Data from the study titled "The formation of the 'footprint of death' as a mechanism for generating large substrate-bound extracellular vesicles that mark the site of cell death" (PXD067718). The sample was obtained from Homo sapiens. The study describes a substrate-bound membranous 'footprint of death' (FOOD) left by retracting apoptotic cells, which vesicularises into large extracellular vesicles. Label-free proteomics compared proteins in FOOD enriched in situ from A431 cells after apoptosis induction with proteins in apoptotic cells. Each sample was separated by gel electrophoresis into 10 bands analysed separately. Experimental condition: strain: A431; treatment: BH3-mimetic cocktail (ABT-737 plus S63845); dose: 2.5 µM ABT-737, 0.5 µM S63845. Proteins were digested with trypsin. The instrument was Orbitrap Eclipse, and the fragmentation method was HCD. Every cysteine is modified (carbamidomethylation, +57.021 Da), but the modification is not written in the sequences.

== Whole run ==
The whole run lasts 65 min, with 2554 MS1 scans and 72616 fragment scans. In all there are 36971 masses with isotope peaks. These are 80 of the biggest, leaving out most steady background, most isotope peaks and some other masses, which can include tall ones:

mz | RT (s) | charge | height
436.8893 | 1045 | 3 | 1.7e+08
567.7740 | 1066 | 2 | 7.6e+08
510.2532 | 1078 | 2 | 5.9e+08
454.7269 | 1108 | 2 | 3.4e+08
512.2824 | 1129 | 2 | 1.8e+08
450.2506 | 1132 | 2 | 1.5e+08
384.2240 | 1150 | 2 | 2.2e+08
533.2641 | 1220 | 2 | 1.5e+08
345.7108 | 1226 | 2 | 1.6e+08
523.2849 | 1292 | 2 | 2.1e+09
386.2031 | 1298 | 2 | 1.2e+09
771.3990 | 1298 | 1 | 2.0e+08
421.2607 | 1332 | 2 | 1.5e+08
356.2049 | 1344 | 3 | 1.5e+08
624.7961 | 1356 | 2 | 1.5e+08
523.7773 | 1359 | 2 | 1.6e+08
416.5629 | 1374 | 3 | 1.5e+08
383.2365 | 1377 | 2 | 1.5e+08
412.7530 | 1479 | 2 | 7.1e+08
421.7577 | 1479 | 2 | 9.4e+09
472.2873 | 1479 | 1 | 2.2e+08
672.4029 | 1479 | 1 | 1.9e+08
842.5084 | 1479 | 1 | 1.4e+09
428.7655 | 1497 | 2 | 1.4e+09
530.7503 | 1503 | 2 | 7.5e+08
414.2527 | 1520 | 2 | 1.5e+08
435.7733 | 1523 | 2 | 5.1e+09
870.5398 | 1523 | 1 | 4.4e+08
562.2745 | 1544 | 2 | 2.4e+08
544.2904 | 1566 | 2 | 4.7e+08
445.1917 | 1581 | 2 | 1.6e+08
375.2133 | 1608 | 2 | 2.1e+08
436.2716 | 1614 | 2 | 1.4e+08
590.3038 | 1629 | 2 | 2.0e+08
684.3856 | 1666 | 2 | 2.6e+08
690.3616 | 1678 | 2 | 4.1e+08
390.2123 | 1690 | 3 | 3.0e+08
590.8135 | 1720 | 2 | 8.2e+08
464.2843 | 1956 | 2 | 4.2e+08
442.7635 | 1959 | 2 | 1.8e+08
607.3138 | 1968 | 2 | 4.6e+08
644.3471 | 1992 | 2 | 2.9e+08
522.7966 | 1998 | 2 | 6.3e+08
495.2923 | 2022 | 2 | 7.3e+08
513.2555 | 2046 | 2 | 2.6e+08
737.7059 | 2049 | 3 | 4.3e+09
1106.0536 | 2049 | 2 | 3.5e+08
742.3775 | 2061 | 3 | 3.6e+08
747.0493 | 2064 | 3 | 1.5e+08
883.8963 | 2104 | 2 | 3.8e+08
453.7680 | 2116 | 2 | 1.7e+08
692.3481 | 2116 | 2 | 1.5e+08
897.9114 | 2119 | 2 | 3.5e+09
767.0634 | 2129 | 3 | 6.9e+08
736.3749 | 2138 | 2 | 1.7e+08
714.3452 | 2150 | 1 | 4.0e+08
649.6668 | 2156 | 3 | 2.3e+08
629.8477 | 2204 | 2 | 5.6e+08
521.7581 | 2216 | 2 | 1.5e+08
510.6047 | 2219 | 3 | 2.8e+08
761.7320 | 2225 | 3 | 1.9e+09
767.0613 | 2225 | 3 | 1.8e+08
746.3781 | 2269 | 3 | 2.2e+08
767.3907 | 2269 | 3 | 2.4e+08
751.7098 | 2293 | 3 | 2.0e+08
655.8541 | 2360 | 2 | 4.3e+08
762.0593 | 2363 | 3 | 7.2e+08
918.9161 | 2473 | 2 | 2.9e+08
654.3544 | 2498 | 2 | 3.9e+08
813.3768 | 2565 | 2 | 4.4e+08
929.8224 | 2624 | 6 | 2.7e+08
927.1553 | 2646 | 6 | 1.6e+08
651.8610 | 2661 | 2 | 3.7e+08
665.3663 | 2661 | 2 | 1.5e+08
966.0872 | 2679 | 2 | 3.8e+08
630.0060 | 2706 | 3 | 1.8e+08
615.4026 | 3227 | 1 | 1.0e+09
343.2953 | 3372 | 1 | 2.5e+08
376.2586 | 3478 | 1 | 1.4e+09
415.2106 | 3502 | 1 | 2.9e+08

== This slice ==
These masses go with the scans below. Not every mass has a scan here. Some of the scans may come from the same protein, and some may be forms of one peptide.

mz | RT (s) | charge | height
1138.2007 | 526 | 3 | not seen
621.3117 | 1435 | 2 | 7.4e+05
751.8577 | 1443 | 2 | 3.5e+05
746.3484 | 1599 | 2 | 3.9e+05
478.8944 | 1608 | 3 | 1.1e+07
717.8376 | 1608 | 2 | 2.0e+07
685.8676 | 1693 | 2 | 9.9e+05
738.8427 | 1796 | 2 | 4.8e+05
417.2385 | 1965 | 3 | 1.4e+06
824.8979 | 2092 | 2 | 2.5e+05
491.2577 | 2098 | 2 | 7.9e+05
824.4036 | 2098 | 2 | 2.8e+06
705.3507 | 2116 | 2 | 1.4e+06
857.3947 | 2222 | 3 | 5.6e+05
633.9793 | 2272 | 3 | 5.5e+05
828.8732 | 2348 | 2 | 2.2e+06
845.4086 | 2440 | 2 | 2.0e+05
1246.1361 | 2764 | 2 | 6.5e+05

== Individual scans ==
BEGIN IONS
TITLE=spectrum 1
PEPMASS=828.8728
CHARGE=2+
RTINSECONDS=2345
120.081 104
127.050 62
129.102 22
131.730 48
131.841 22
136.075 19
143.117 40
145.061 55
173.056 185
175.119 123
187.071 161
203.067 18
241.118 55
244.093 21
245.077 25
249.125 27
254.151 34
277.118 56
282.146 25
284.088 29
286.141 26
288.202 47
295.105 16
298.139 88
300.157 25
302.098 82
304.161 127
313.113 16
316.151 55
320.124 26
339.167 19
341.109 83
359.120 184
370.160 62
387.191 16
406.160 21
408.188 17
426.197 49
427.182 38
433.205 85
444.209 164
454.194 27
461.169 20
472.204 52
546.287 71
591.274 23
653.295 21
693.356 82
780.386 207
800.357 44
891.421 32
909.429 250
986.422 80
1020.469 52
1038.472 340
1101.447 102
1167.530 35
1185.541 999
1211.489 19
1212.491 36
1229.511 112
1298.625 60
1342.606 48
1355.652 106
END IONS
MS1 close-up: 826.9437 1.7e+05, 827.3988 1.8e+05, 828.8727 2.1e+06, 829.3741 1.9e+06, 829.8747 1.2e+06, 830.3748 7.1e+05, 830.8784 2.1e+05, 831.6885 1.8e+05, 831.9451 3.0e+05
What it could be:
1. GDEGIFEESFIEER (0.99)
Ion assignments:
120.081  imm F
145.061  a2+
173.056  b2+
175.119  y1+
187.071  EG internal
245.077  DE internal
249.125  FE-CO internal
277.118  FE internal
282.146  EGI-H2O internal
284.088  b3-H2O+
300.157  EGI internal
302.098  b3+
304.161  y2+
341.109  b4-H2O+
359.120  b4+
406.160  FEE internal
433.205  y3+
444.209  a5+
454.194  b5-H2O+
472.204  b5+
546.287  y4+
693.356  y5+
780.386  y6+
800.357  y13++
891.421  y7-H2O+
909.429  y7+
1020.469  y8-H2O+
1038.472  y8+
1167.530  y9-H2O+
1185.541  y9+
1298.625  y10+
1355.652  y11+

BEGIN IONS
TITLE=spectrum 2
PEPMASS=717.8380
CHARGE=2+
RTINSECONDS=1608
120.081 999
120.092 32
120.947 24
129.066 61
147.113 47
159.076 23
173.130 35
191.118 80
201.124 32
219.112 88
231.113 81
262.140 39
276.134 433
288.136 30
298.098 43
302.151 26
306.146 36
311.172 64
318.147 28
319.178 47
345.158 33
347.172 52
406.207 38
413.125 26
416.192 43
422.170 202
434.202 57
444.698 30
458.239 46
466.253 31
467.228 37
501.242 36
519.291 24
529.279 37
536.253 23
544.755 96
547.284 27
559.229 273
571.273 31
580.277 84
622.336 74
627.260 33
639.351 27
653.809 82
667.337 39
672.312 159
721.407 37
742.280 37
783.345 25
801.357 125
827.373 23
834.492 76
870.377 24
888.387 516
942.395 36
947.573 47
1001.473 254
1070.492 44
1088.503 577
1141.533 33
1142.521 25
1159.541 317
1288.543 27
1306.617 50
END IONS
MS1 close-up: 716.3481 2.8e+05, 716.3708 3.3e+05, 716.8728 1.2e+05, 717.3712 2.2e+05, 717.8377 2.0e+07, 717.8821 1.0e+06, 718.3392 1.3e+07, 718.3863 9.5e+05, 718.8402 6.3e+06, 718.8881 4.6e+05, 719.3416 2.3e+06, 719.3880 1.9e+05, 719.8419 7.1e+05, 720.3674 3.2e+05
What it could be:
1. GAFASLSELHCDK (0.99)
Ion assignments:
120.081  imm F
129.066  b2+
147.113  y1+
159.076  AS internal
173.130  SL-CO internal
191.118  AF-CO internal
201.124  SL internal
219.112  AF internal
262.140  y2+
276.134  b3+
288.136  FAS-H2O internal
298.098  HC internal
306.146  FAS internal
319.178  a4+
347.172  b4+
406.207  a5+
413.125  HCD internal
416.192  b5-H2O+
422.170  y3+
434.202  b5+
444.698  y7++
467.228  SELH internal
501.242  y8++
519.291  a6+
529.279  b6-H2O+
544.755  y9++
547.284  b6+
559.229  y4+
571.273  y10-H2O++
580.277  y10++
653.809  y11++
672.312  y5+
783.345  y6-H2O+
801.357  y6+
870.377  y7-H2O+
888.387  y7+
1001.473  y8+
1070.492  y9-H2O+
1088.503  y9+
1141.533  y10-H2O+
1142.521  y10-NH3+
1159.541  y10+
1306.617  y11+
Another precursor seems to contribute: AGNNMLLVGVHGPR, 2+, precursor 717.88. Ions: y4+ 466.253, y7+ 721.407, y8+ 834.492, y9+ 947.573

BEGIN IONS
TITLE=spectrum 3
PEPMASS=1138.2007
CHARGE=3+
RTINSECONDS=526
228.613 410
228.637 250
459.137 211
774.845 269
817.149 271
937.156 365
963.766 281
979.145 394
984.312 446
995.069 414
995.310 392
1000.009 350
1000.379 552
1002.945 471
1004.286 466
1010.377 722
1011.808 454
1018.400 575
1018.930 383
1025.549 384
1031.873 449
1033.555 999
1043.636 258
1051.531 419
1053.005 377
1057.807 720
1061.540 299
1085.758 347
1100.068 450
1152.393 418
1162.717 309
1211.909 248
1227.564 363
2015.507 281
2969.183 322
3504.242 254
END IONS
What it could be: unidentified

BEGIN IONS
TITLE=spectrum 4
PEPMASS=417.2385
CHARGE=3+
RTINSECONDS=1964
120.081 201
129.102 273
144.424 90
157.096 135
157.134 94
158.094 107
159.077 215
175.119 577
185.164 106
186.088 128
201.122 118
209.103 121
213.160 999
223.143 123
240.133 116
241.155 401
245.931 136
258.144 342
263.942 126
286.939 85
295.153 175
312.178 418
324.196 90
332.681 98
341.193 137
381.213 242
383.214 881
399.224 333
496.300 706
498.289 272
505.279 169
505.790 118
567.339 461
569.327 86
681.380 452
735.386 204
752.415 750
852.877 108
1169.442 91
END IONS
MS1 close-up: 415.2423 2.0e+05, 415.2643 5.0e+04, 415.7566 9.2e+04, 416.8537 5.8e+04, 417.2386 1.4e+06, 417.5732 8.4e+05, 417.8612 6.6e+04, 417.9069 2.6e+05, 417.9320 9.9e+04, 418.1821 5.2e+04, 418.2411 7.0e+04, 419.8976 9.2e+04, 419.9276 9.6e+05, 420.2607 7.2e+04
What it could be:
1. [Acetyl]-VVTGVANALAHR (0.90)
Ion assignments:
129.102  GV-CO internal
157.096  GV internal
158.094  y1-NH3+
159.077  TG internal
175.119  y1+
186.088  AN internal
201.122  VT internal
209.103  AH internal
213.160  a2+
223.143  b2-H2O+
240.133  VTG-H2O internal
241.155  b2+
258.144  VTG internal
295.153  y2-NH3+
312.178  y2+
332.681  y6-NH3++
341.193  y6++
381.213  b4-H2O+
383.214  y3+
399.224  b4+
496.300  y4+
498.289  b5+
505.279  y10++
567.339  y5+
569.327  b6+
681.380  y6+
735.386  y7-NH3+
752.415  y7+

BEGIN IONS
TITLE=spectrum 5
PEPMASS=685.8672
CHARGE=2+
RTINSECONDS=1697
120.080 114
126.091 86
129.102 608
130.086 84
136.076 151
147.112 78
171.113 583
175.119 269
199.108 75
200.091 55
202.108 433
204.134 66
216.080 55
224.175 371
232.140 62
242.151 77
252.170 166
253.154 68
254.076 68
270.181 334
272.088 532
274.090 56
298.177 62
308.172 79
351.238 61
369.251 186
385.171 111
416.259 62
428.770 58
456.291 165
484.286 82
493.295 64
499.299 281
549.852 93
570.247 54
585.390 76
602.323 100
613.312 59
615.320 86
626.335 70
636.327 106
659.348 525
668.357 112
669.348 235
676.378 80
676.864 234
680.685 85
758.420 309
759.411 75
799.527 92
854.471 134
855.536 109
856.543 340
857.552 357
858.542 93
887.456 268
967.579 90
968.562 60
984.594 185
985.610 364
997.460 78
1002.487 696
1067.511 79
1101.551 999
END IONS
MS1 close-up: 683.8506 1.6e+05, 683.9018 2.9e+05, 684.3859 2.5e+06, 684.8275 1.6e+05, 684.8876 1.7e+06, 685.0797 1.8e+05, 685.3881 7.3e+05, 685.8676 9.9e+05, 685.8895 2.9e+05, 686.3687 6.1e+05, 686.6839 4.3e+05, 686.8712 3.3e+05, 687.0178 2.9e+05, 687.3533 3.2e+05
What it could be:
1. [Acetyl]-VKVDEVGGEALGR (0.80)
Ion assignments:
175.119  y1+
232.140  y2+
242.151  ALG internal
252.170  b2-H2O+
253.154  b2-NH3+
270.181  b2+
351.238  b3-H2O+
369.251  b3+
416.259  y4+
484.286  b4+
602.323  y6+
613.312  b5+
615.320  y12++
659.348  y7+
676.864  parent-H2O++
758.420  y8+
887.456  y9+
1002.487  y10+
1101.551  y11+

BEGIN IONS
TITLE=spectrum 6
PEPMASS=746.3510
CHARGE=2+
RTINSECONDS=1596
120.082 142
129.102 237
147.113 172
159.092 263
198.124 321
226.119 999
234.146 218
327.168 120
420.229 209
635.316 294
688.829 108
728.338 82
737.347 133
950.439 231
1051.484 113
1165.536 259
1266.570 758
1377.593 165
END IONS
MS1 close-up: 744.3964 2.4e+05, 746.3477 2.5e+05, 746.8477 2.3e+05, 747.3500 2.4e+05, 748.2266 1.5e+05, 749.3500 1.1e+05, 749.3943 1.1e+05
What it could be:
1. PQTGGTWESQWSK (0.90)
Ion assignments:
129.102  y1-H2O+
147.113  y1+
159.092  imm W
198.124  a2+
226.119  b2+
234.146  y2+
327.168  b3+
420.229  y3+
635.316  y5+
728.338  b7+
737.347  parent-H2O++
950.439  y7+
1051.484  y8+
1165.536  y10+
1266.570  y11+

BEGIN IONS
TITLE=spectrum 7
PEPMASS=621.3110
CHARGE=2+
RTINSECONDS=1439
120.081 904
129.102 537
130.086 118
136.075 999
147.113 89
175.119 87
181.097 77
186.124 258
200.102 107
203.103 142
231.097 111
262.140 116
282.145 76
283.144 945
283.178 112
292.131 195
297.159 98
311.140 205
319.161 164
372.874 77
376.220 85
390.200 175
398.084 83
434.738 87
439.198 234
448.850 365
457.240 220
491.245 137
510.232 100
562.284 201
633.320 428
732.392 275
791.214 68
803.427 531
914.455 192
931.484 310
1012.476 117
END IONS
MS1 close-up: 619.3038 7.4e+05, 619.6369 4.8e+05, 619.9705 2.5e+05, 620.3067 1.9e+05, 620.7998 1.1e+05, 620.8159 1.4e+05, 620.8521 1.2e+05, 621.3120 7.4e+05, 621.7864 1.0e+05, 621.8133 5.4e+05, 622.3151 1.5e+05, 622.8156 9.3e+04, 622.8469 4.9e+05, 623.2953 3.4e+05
What it could be:
1. FYQAVAATAGKD (0.99)
Ion assignments:
120.081  imm F
136.075  imm Y
186.124  GK internal
200.102  QA internal
262.140  y2+
283.144  a2+
292.131  YQ internal
311.140  b2+
319.161  y3+
390.200  y4+
439.198  b3+
457.240  y10-H2O++
491.245  y5+
510.232  b4+
562.284  y6+
633.320  y7+
732.392  y8+
803.427  y9+
914.455  y10-NH3+
931.484  y10+

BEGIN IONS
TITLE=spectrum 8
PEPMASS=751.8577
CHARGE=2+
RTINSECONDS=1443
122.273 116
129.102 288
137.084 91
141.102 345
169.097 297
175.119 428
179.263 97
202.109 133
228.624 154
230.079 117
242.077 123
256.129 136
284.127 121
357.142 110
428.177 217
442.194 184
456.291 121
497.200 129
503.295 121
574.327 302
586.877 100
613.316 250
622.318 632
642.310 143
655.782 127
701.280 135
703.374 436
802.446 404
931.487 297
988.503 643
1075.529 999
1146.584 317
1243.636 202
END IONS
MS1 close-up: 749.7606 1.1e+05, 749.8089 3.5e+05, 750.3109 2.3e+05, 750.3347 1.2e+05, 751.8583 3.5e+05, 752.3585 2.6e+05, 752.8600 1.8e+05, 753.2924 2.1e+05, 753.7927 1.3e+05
What it could be:
1. GSDPASGEVEASQLR (0.99)
Ion assignments:
141.102  PA-CO internal
169.097  PA internal
175.119  y1+
242.077  b3-H2O+
256.129  PAS internal
284.127  DPA internal
357.142  b4+
428.177  b5+
442.194  PASGE internal
497.200  b6-H2O+
503.295  y4+
574.327  y5+
613.316  y12-H2O++
622.318  y12++
701.280  b8+
703.374  y6+
802.446  y7+
931.487  y8+
988.503  y9+
1075.529  y10+
1146.584  y11+
1243.636  y12+

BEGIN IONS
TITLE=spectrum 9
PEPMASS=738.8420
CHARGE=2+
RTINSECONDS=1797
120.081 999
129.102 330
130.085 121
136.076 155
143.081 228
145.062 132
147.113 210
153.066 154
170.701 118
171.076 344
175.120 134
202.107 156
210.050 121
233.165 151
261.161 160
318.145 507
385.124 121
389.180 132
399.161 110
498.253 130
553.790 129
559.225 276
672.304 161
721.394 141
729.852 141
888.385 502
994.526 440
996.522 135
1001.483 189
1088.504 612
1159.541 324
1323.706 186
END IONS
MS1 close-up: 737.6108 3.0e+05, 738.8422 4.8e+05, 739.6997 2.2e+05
Compared with scan 2, the neutral mass is about 42.01 Da heavier. The peaks in common include scan 2's y1+, y4+, y5+, y7+, y8+, y9+ and y10+. Moved by the same mass: scan 2's b2+ to 171.076, b3+ to 318.145, b4+ to 389.180.
What it could be:
1. [Acetyl]-GAFASLSELHCDK (0.85)
Ion assignments:
120.081  imm F
129.102  y1-H2O+
130.085  y1-NH3+
143.081  a2+
147.113  y1+
153.066  b2-H2O+
171.076  b2+
318.145  b3+
389.180  b4+
559.225  y4+
672.304  y5+
888.385  y7+
1001.483  y8+
1088.504  y9+
1159.541  y10+

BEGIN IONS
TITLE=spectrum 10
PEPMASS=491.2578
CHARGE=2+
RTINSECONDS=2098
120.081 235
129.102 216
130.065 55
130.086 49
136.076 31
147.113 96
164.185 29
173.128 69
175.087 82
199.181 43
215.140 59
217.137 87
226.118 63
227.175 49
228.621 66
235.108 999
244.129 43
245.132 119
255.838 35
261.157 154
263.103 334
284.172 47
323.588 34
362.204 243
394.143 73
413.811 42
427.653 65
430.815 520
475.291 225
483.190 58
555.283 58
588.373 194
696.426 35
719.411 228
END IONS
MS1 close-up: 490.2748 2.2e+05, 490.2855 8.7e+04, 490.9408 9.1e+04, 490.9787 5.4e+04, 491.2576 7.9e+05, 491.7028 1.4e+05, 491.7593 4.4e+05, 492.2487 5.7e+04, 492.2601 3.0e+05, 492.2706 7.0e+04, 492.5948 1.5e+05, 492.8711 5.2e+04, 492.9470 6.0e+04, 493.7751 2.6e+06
What it could be:
1. DFMLITNK (0.99)
Ion assignments:
120.081  imm F
129.102  y1-H2O+
130.086  y1-NH3+
147.113  y1+
199.181  LI-CO internal
215.140  IT internal
217.137  ML-CO internal
227.175  LI internal
235.108  a2+
244.129  y2-NH3+
245.132  ML internal
261.157  y2+
263.103  b2+
362.204  y3+
394.143  b3+
475.291  y4+
588.373  y5+
719.411  y6+

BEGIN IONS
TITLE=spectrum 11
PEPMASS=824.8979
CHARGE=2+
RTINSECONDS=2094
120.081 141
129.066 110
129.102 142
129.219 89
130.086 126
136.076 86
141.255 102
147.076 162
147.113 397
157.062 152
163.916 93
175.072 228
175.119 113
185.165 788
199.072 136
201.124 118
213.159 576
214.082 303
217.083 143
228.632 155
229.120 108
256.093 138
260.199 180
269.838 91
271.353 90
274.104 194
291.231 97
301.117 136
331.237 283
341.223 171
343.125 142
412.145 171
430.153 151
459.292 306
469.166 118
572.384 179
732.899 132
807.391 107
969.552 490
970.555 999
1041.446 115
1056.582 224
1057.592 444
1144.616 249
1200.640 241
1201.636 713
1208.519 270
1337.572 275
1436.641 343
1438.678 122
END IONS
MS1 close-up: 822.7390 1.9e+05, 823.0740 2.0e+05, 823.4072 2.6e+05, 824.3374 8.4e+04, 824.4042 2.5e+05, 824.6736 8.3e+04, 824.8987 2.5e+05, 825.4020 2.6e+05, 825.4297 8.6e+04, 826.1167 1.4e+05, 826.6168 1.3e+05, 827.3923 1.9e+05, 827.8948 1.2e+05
What it could be:
1. SSGSEGSSPN[Deamidated]WLQALK (0.85)
Ion assignments:
129.102  y1-H2O+
130.086  y1-NH3+
147.076  a2+
147.113  y1+
157.062  b2-H2O+
175.072  b2+
214.082  b3-H2O+
256.093  GSE-H2O internal
260.199  y2+
274.104  GSE internal
301.117  b4-H2O+
331.237  y3+
430.153  b5-H2O+
459.292  y4+
572.384  y5+
970.555  y8+
1057.592  y9+
1144.616  y10+
1201.636  y11+

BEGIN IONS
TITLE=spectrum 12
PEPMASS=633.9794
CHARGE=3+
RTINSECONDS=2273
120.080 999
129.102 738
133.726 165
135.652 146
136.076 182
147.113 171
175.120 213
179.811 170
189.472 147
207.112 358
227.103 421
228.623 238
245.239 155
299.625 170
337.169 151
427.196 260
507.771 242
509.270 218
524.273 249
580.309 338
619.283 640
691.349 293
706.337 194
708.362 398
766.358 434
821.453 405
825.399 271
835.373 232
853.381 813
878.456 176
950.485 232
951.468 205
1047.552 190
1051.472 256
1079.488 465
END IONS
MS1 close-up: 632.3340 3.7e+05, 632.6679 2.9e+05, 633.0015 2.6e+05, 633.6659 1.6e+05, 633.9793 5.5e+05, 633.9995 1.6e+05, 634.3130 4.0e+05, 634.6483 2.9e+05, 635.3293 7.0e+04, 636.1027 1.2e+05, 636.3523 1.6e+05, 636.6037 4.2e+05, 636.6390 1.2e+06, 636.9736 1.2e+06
What it could be:
1. [Acetyl]-RFGSEFSPELQASFQK (0.60)
Ion assignments:
120.080  imm F
129.102  y1-H2O+
147.113  y1+
227.103  PE internal
427.196  b7++
509.270  y4+
524.273  y9++
580.309  y5+
619.283  b5+
691.349  y6-NH3+
708.362  y6+
766.358  b6+
821.453  y7+
835.373  b7-H2O+
853.381  b7+
950.485  y8+
1047.552  y9+
1079.488  b9+

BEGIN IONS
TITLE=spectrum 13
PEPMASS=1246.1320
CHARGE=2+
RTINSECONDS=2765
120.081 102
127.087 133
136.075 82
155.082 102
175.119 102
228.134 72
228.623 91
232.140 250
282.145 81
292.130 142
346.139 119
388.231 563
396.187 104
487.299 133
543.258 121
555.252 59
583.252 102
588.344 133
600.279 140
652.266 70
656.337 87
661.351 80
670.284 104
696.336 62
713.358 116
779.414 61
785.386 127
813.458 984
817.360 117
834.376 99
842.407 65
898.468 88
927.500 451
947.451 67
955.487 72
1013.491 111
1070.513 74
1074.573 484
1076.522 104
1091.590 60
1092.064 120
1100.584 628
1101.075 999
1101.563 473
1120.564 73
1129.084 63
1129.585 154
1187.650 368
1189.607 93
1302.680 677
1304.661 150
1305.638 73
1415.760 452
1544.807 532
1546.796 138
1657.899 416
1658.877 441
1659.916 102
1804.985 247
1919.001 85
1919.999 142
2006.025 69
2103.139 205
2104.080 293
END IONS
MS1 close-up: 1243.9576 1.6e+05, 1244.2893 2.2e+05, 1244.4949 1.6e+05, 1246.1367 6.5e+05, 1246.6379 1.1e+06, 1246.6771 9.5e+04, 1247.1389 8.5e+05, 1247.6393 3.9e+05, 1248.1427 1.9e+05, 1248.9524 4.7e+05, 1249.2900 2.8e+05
What it could be:
1. AYGPPSNFLEIDIFNPQTVGVGR (0.99)
Ion assignments:
120.081  imm F
127.087  GP-CO internal
136.075  imm Y
155.082  GP internal
175.119  y1+
232.140  y2+
282.145  PPS internal
292.130  b3+
388.231  y4+
396.187  PPSN internal
487.299  y5+
543.258  PPSNF internal
555.252  b6-H2O+
588.344  y6+
656.337  PPSNFL internal
670.284  b7-NH3+
813.458  y8+
817.360  b8-NH3+
834.376  b8+
927.500  y9+
947.451  b9+
1074.573  y10+
1076.522  b10+
1091.590  y20-H2O++
1092.064  y20-NH3++
1100.584  y20++
1120.564  y21-NH3++
1129.084  y21++
1129.585  y21++ isotope
1187.650  y11+
1189.607  b11+
1302.680  y12+
1415.760  y13+
1544.807  y14+
1657.899  y15+
1804.985  y16+
1919.001  y17+
1919.999  y17+ isotope
2006.025  y18+

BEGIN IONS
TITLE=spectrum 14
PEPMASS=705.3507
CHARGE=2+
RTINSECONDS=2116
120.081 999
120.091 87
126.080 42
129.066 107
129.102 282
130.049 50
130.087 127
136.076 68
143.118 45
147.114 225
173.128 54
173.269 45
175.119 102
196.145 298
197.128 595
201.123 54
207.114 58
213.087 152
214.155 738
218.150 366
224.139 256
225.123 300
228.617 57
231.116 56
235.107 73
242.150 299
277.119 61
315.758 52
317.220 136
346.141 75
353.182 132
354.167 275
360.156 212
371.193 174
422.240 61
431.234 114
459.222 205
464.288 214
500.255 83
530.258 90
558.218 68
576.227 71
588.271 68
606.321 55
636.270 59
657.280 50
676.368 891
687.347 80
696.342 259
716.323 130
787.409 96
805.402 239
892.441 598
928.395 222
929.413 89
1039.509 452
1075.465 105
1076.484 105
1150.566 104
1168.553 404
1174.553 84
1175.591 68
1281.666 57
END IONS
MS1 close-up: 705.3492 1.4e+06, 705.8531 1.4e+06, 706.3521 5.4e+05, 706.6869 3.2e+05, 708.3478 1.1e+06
What it could be:
1. QLEFSEPDFVAK (0.99)
Ion assignments:
120.081  imm F
129.102  y1-H2O+
130.087  y1-NH3+
147.114  y1+
201.123  y2-NH3+
207.114  FS-CO internal
213.087  PD internal
214.155  a2+
218.150  y2+
224.139  b2-H2O+
225.123  b2-NH3+
235.107  FS internal
242.150  b2+
277.119  EF internal
317.220  y3+
353.182  b3-H2O+
354.167  b3-NH3+
360.156  PDF internal
371.193  b3+
459.222  PDFV internal
464.288  y4+
500.255  b4-H2O+
530.258  PDFVA internal
588.271  b5-NH3+
676.368  y6+
696.342  parent-H2O++
716.323  b6-H2O+
805.402  y7+
892.441  y8+
1039.509  y9+
1075.465  b9-H2O+
1168.553  y10+
1174.553  b10-H2O+

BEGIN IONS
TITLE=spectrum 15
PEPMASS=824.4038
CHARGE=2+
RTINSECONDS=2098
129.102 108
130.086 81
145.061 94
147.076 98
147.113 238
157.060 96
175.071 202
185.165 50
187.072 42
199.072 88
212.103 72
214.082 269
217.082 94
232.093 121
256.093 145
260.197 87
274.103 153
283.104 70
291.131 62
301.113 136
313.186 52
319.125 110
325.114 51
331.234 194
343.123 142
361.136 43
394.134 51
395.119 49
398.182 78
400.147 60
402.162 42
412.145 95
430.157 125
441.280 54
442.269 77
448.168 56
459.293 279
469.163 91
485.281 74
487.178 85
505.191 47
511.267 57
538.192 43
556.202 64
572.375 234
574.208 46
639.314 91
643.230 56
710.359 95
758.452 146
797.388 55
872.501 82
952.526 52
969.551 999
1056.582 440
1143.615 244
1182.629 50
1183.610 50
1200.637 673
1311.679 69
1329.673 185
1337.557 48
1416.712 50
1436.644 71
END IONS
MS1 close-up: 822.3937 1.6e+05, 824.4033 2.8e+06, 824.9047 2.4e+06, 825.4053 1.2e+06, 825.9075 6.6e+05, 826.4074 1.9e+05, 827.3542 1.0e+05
Compared with scan 11, the neutral mass is about 0.99 Da lighter. Recurring here: scan 11's b2+, y1+, y2+, y3+, y4+ and y5+. Shifted by that mass: scan 11's y8+ to 969.551, y9+ to 1056.582, y10+ to 1143.615, y11+ to 1200.637.
What it could be:
1. SSGSEGSSPNWLQALK (0.99)
Ion assignments:
129.102  y1-H2O+
130.086  y1-NH3+
145.061  SG internal
147.076  a2+
147.113  y1+
157.060  b2-H2O+
175.071  b2+
187.072  EG internal
199.072  SE-H2O internal
212.103  PN internal
214.082  b3-H2O+
217.082  SE internal
232.093  b3+
256.093  GSE-H2O internal
260.197  y2+
274.103  GSE internal
291.131  a4+
301.113  b4-H2O+
313.186  LQA internal
319.125  b4+
331.234  y3+
361.136  SGSE internal
398.182  PNW internal
430.157  b5-H2O+
441.280  y4-H2O+
442.269  y4-NH3+
448.168  b5+
459.293  y4+
485.281  y8++
487.178  b6-H2O+
505.191  b6+
511.267  PNWL internal
572.375  y5+
574.208  b7-H2O+
710.359  PNWLQA internal
758.452  y6+
872.501  y7+
952.526  y8-NH3+
969.551  y8+
1056.582  y9+
1143.615  y10+
1182.629  y11-H2O+
1183.610  y11-NH3+
1200.637  y11+
1311.679  y12-H2O+
1329.673  y12+
1416.712  y13+

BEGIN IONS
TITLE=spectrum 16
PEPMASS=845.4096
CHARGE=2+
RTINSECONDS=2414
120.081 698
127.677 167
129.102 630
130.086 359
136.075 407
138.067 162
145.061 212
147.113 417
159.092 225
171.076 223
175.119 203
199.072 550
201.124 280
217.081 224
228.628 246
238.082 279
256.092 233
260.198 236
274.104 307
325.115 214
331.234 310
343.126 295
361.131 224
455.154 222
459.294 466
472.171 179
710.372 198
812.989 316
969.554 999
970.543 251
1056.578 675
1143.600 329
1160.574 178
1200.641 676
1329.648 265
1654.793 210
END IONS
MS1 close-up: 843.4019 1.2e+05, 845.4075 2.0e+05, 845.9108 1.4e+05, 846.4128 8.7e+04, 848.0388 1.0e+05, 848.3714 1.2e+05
Compared with scan 15, the neutral mass is about 42.01 Da heavier. Shared peaks include that scan's y1+, y2+, y3+, y4+, y8+, y9+ and y11+. Moved by the same mass: that scan's b2+ to 217.081, b3+ to 274.104.
What it could be:
1. [Acetyl]-SSGSEGSSPNWLQALK (0.85)
Ion assignments:
129.102  y1-H2O+
130.086  y1-NH3+
145.061  SG internal
147.113  y1+
159.092  imm W
199.072  b2-H2O+
217.081  b2+
256.092  b3-H2O+
260.198  y2+
274.104  b3+
331.234  y3+
343.126  b4-H2O+
459.294  y4+
472.171  b5-H2O+
969.554  y8+
1056.578  y9+
1200.641  y11+

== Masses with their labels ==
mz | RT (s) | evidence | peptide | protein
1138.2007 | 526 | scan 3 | unknown | -
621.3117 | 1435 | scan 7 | FYQAVAATAGKD | C14orf119
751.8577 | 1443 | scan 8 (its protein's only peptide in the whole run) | GSDPASGEVEASQLR | TMEM40 (rests on one peptide)
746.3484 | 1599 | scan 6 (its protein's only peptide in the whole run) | PQTGGTWESQWSK | ARMC10 (rests on one peptide)
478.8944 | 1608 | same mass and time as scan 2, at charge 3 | GAFASLSELHCDK | Hemoglobin fetal subunit beta (P02081) of Bos taurus (or a close relative), a contaminant
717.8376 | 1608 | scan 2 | GAFASLSELHCDK | Hemoglobin fetal subunit beta (P02081) of Bos taurus (or a close relative), a contaminant
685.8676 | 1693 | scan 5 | [Acetyl]-VKVDEVGGEALGR (uncertain) | Hemoglobin fetal subunit beta (P02081) of Bos taurus (or a close relative), a contaminant, if the peptide is right
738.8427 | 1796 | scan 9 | [Acetyl]-GAFASLSELHCDK | Hemoglobin fetal subunit beta (P02081) of Bos taurus (or a close relative), a contaminant
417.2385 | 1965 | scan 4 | [Acetyl]-VVTGVANALAHR | Hemoglobin fetal subunit beta (P02081) of Bos taurus (or a close relative), a contaminant
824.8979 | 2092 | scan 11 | SSGSEGSSPN[Deamidated]WLQALK | TNKS1BP1
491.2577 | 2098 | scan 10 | DFMLITNK | CHURC1
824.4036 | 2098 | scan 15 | SSGSEGSSPNWLQALK | TNKS1BP1
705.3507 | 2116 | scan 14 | QLEFSEPDFVAK | C14orf119
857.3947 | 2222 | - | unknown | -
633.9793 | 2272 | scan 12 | [Acetyl]-RFGSEFSPELQASFQK (uncertain) | Hemoglobin fetal subunit beta (P02081) of Bos taurus (or a close relative), a contaminant, if the peptide is right
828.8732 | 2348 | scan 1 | GDEGIFEESFIEER | SNX12
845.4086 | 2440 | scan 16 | [Acetyl]-SSGSEGSSPNWLQALK | TNKS1BP1
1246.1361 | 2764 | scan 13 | AYGPPSNFLEIDIFNPQTVGVGR | SNX12

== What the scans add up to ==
- Scans 1 and 13: 2 peptides of Sorting nexin-12 (SNX12, Q9UMY4). These scans cover residues 22-44 and 106-119 of its 162 residues.
- Scans 2, 4 and 9: 2 peptides of Hemoglobin fetal subunit beta (P02081, Bos taurus), a common contaminant. These scans cover residues 82-94 and 132-143 of its 145 residues. Scans 5 and 12 may belong here too.
- Scans 7 and 14: 2 peptides of Uncharacterized protein C14orf119 (C14orf119, Q9NWQ9). These scans cover residues 117-140 of its 140 residues.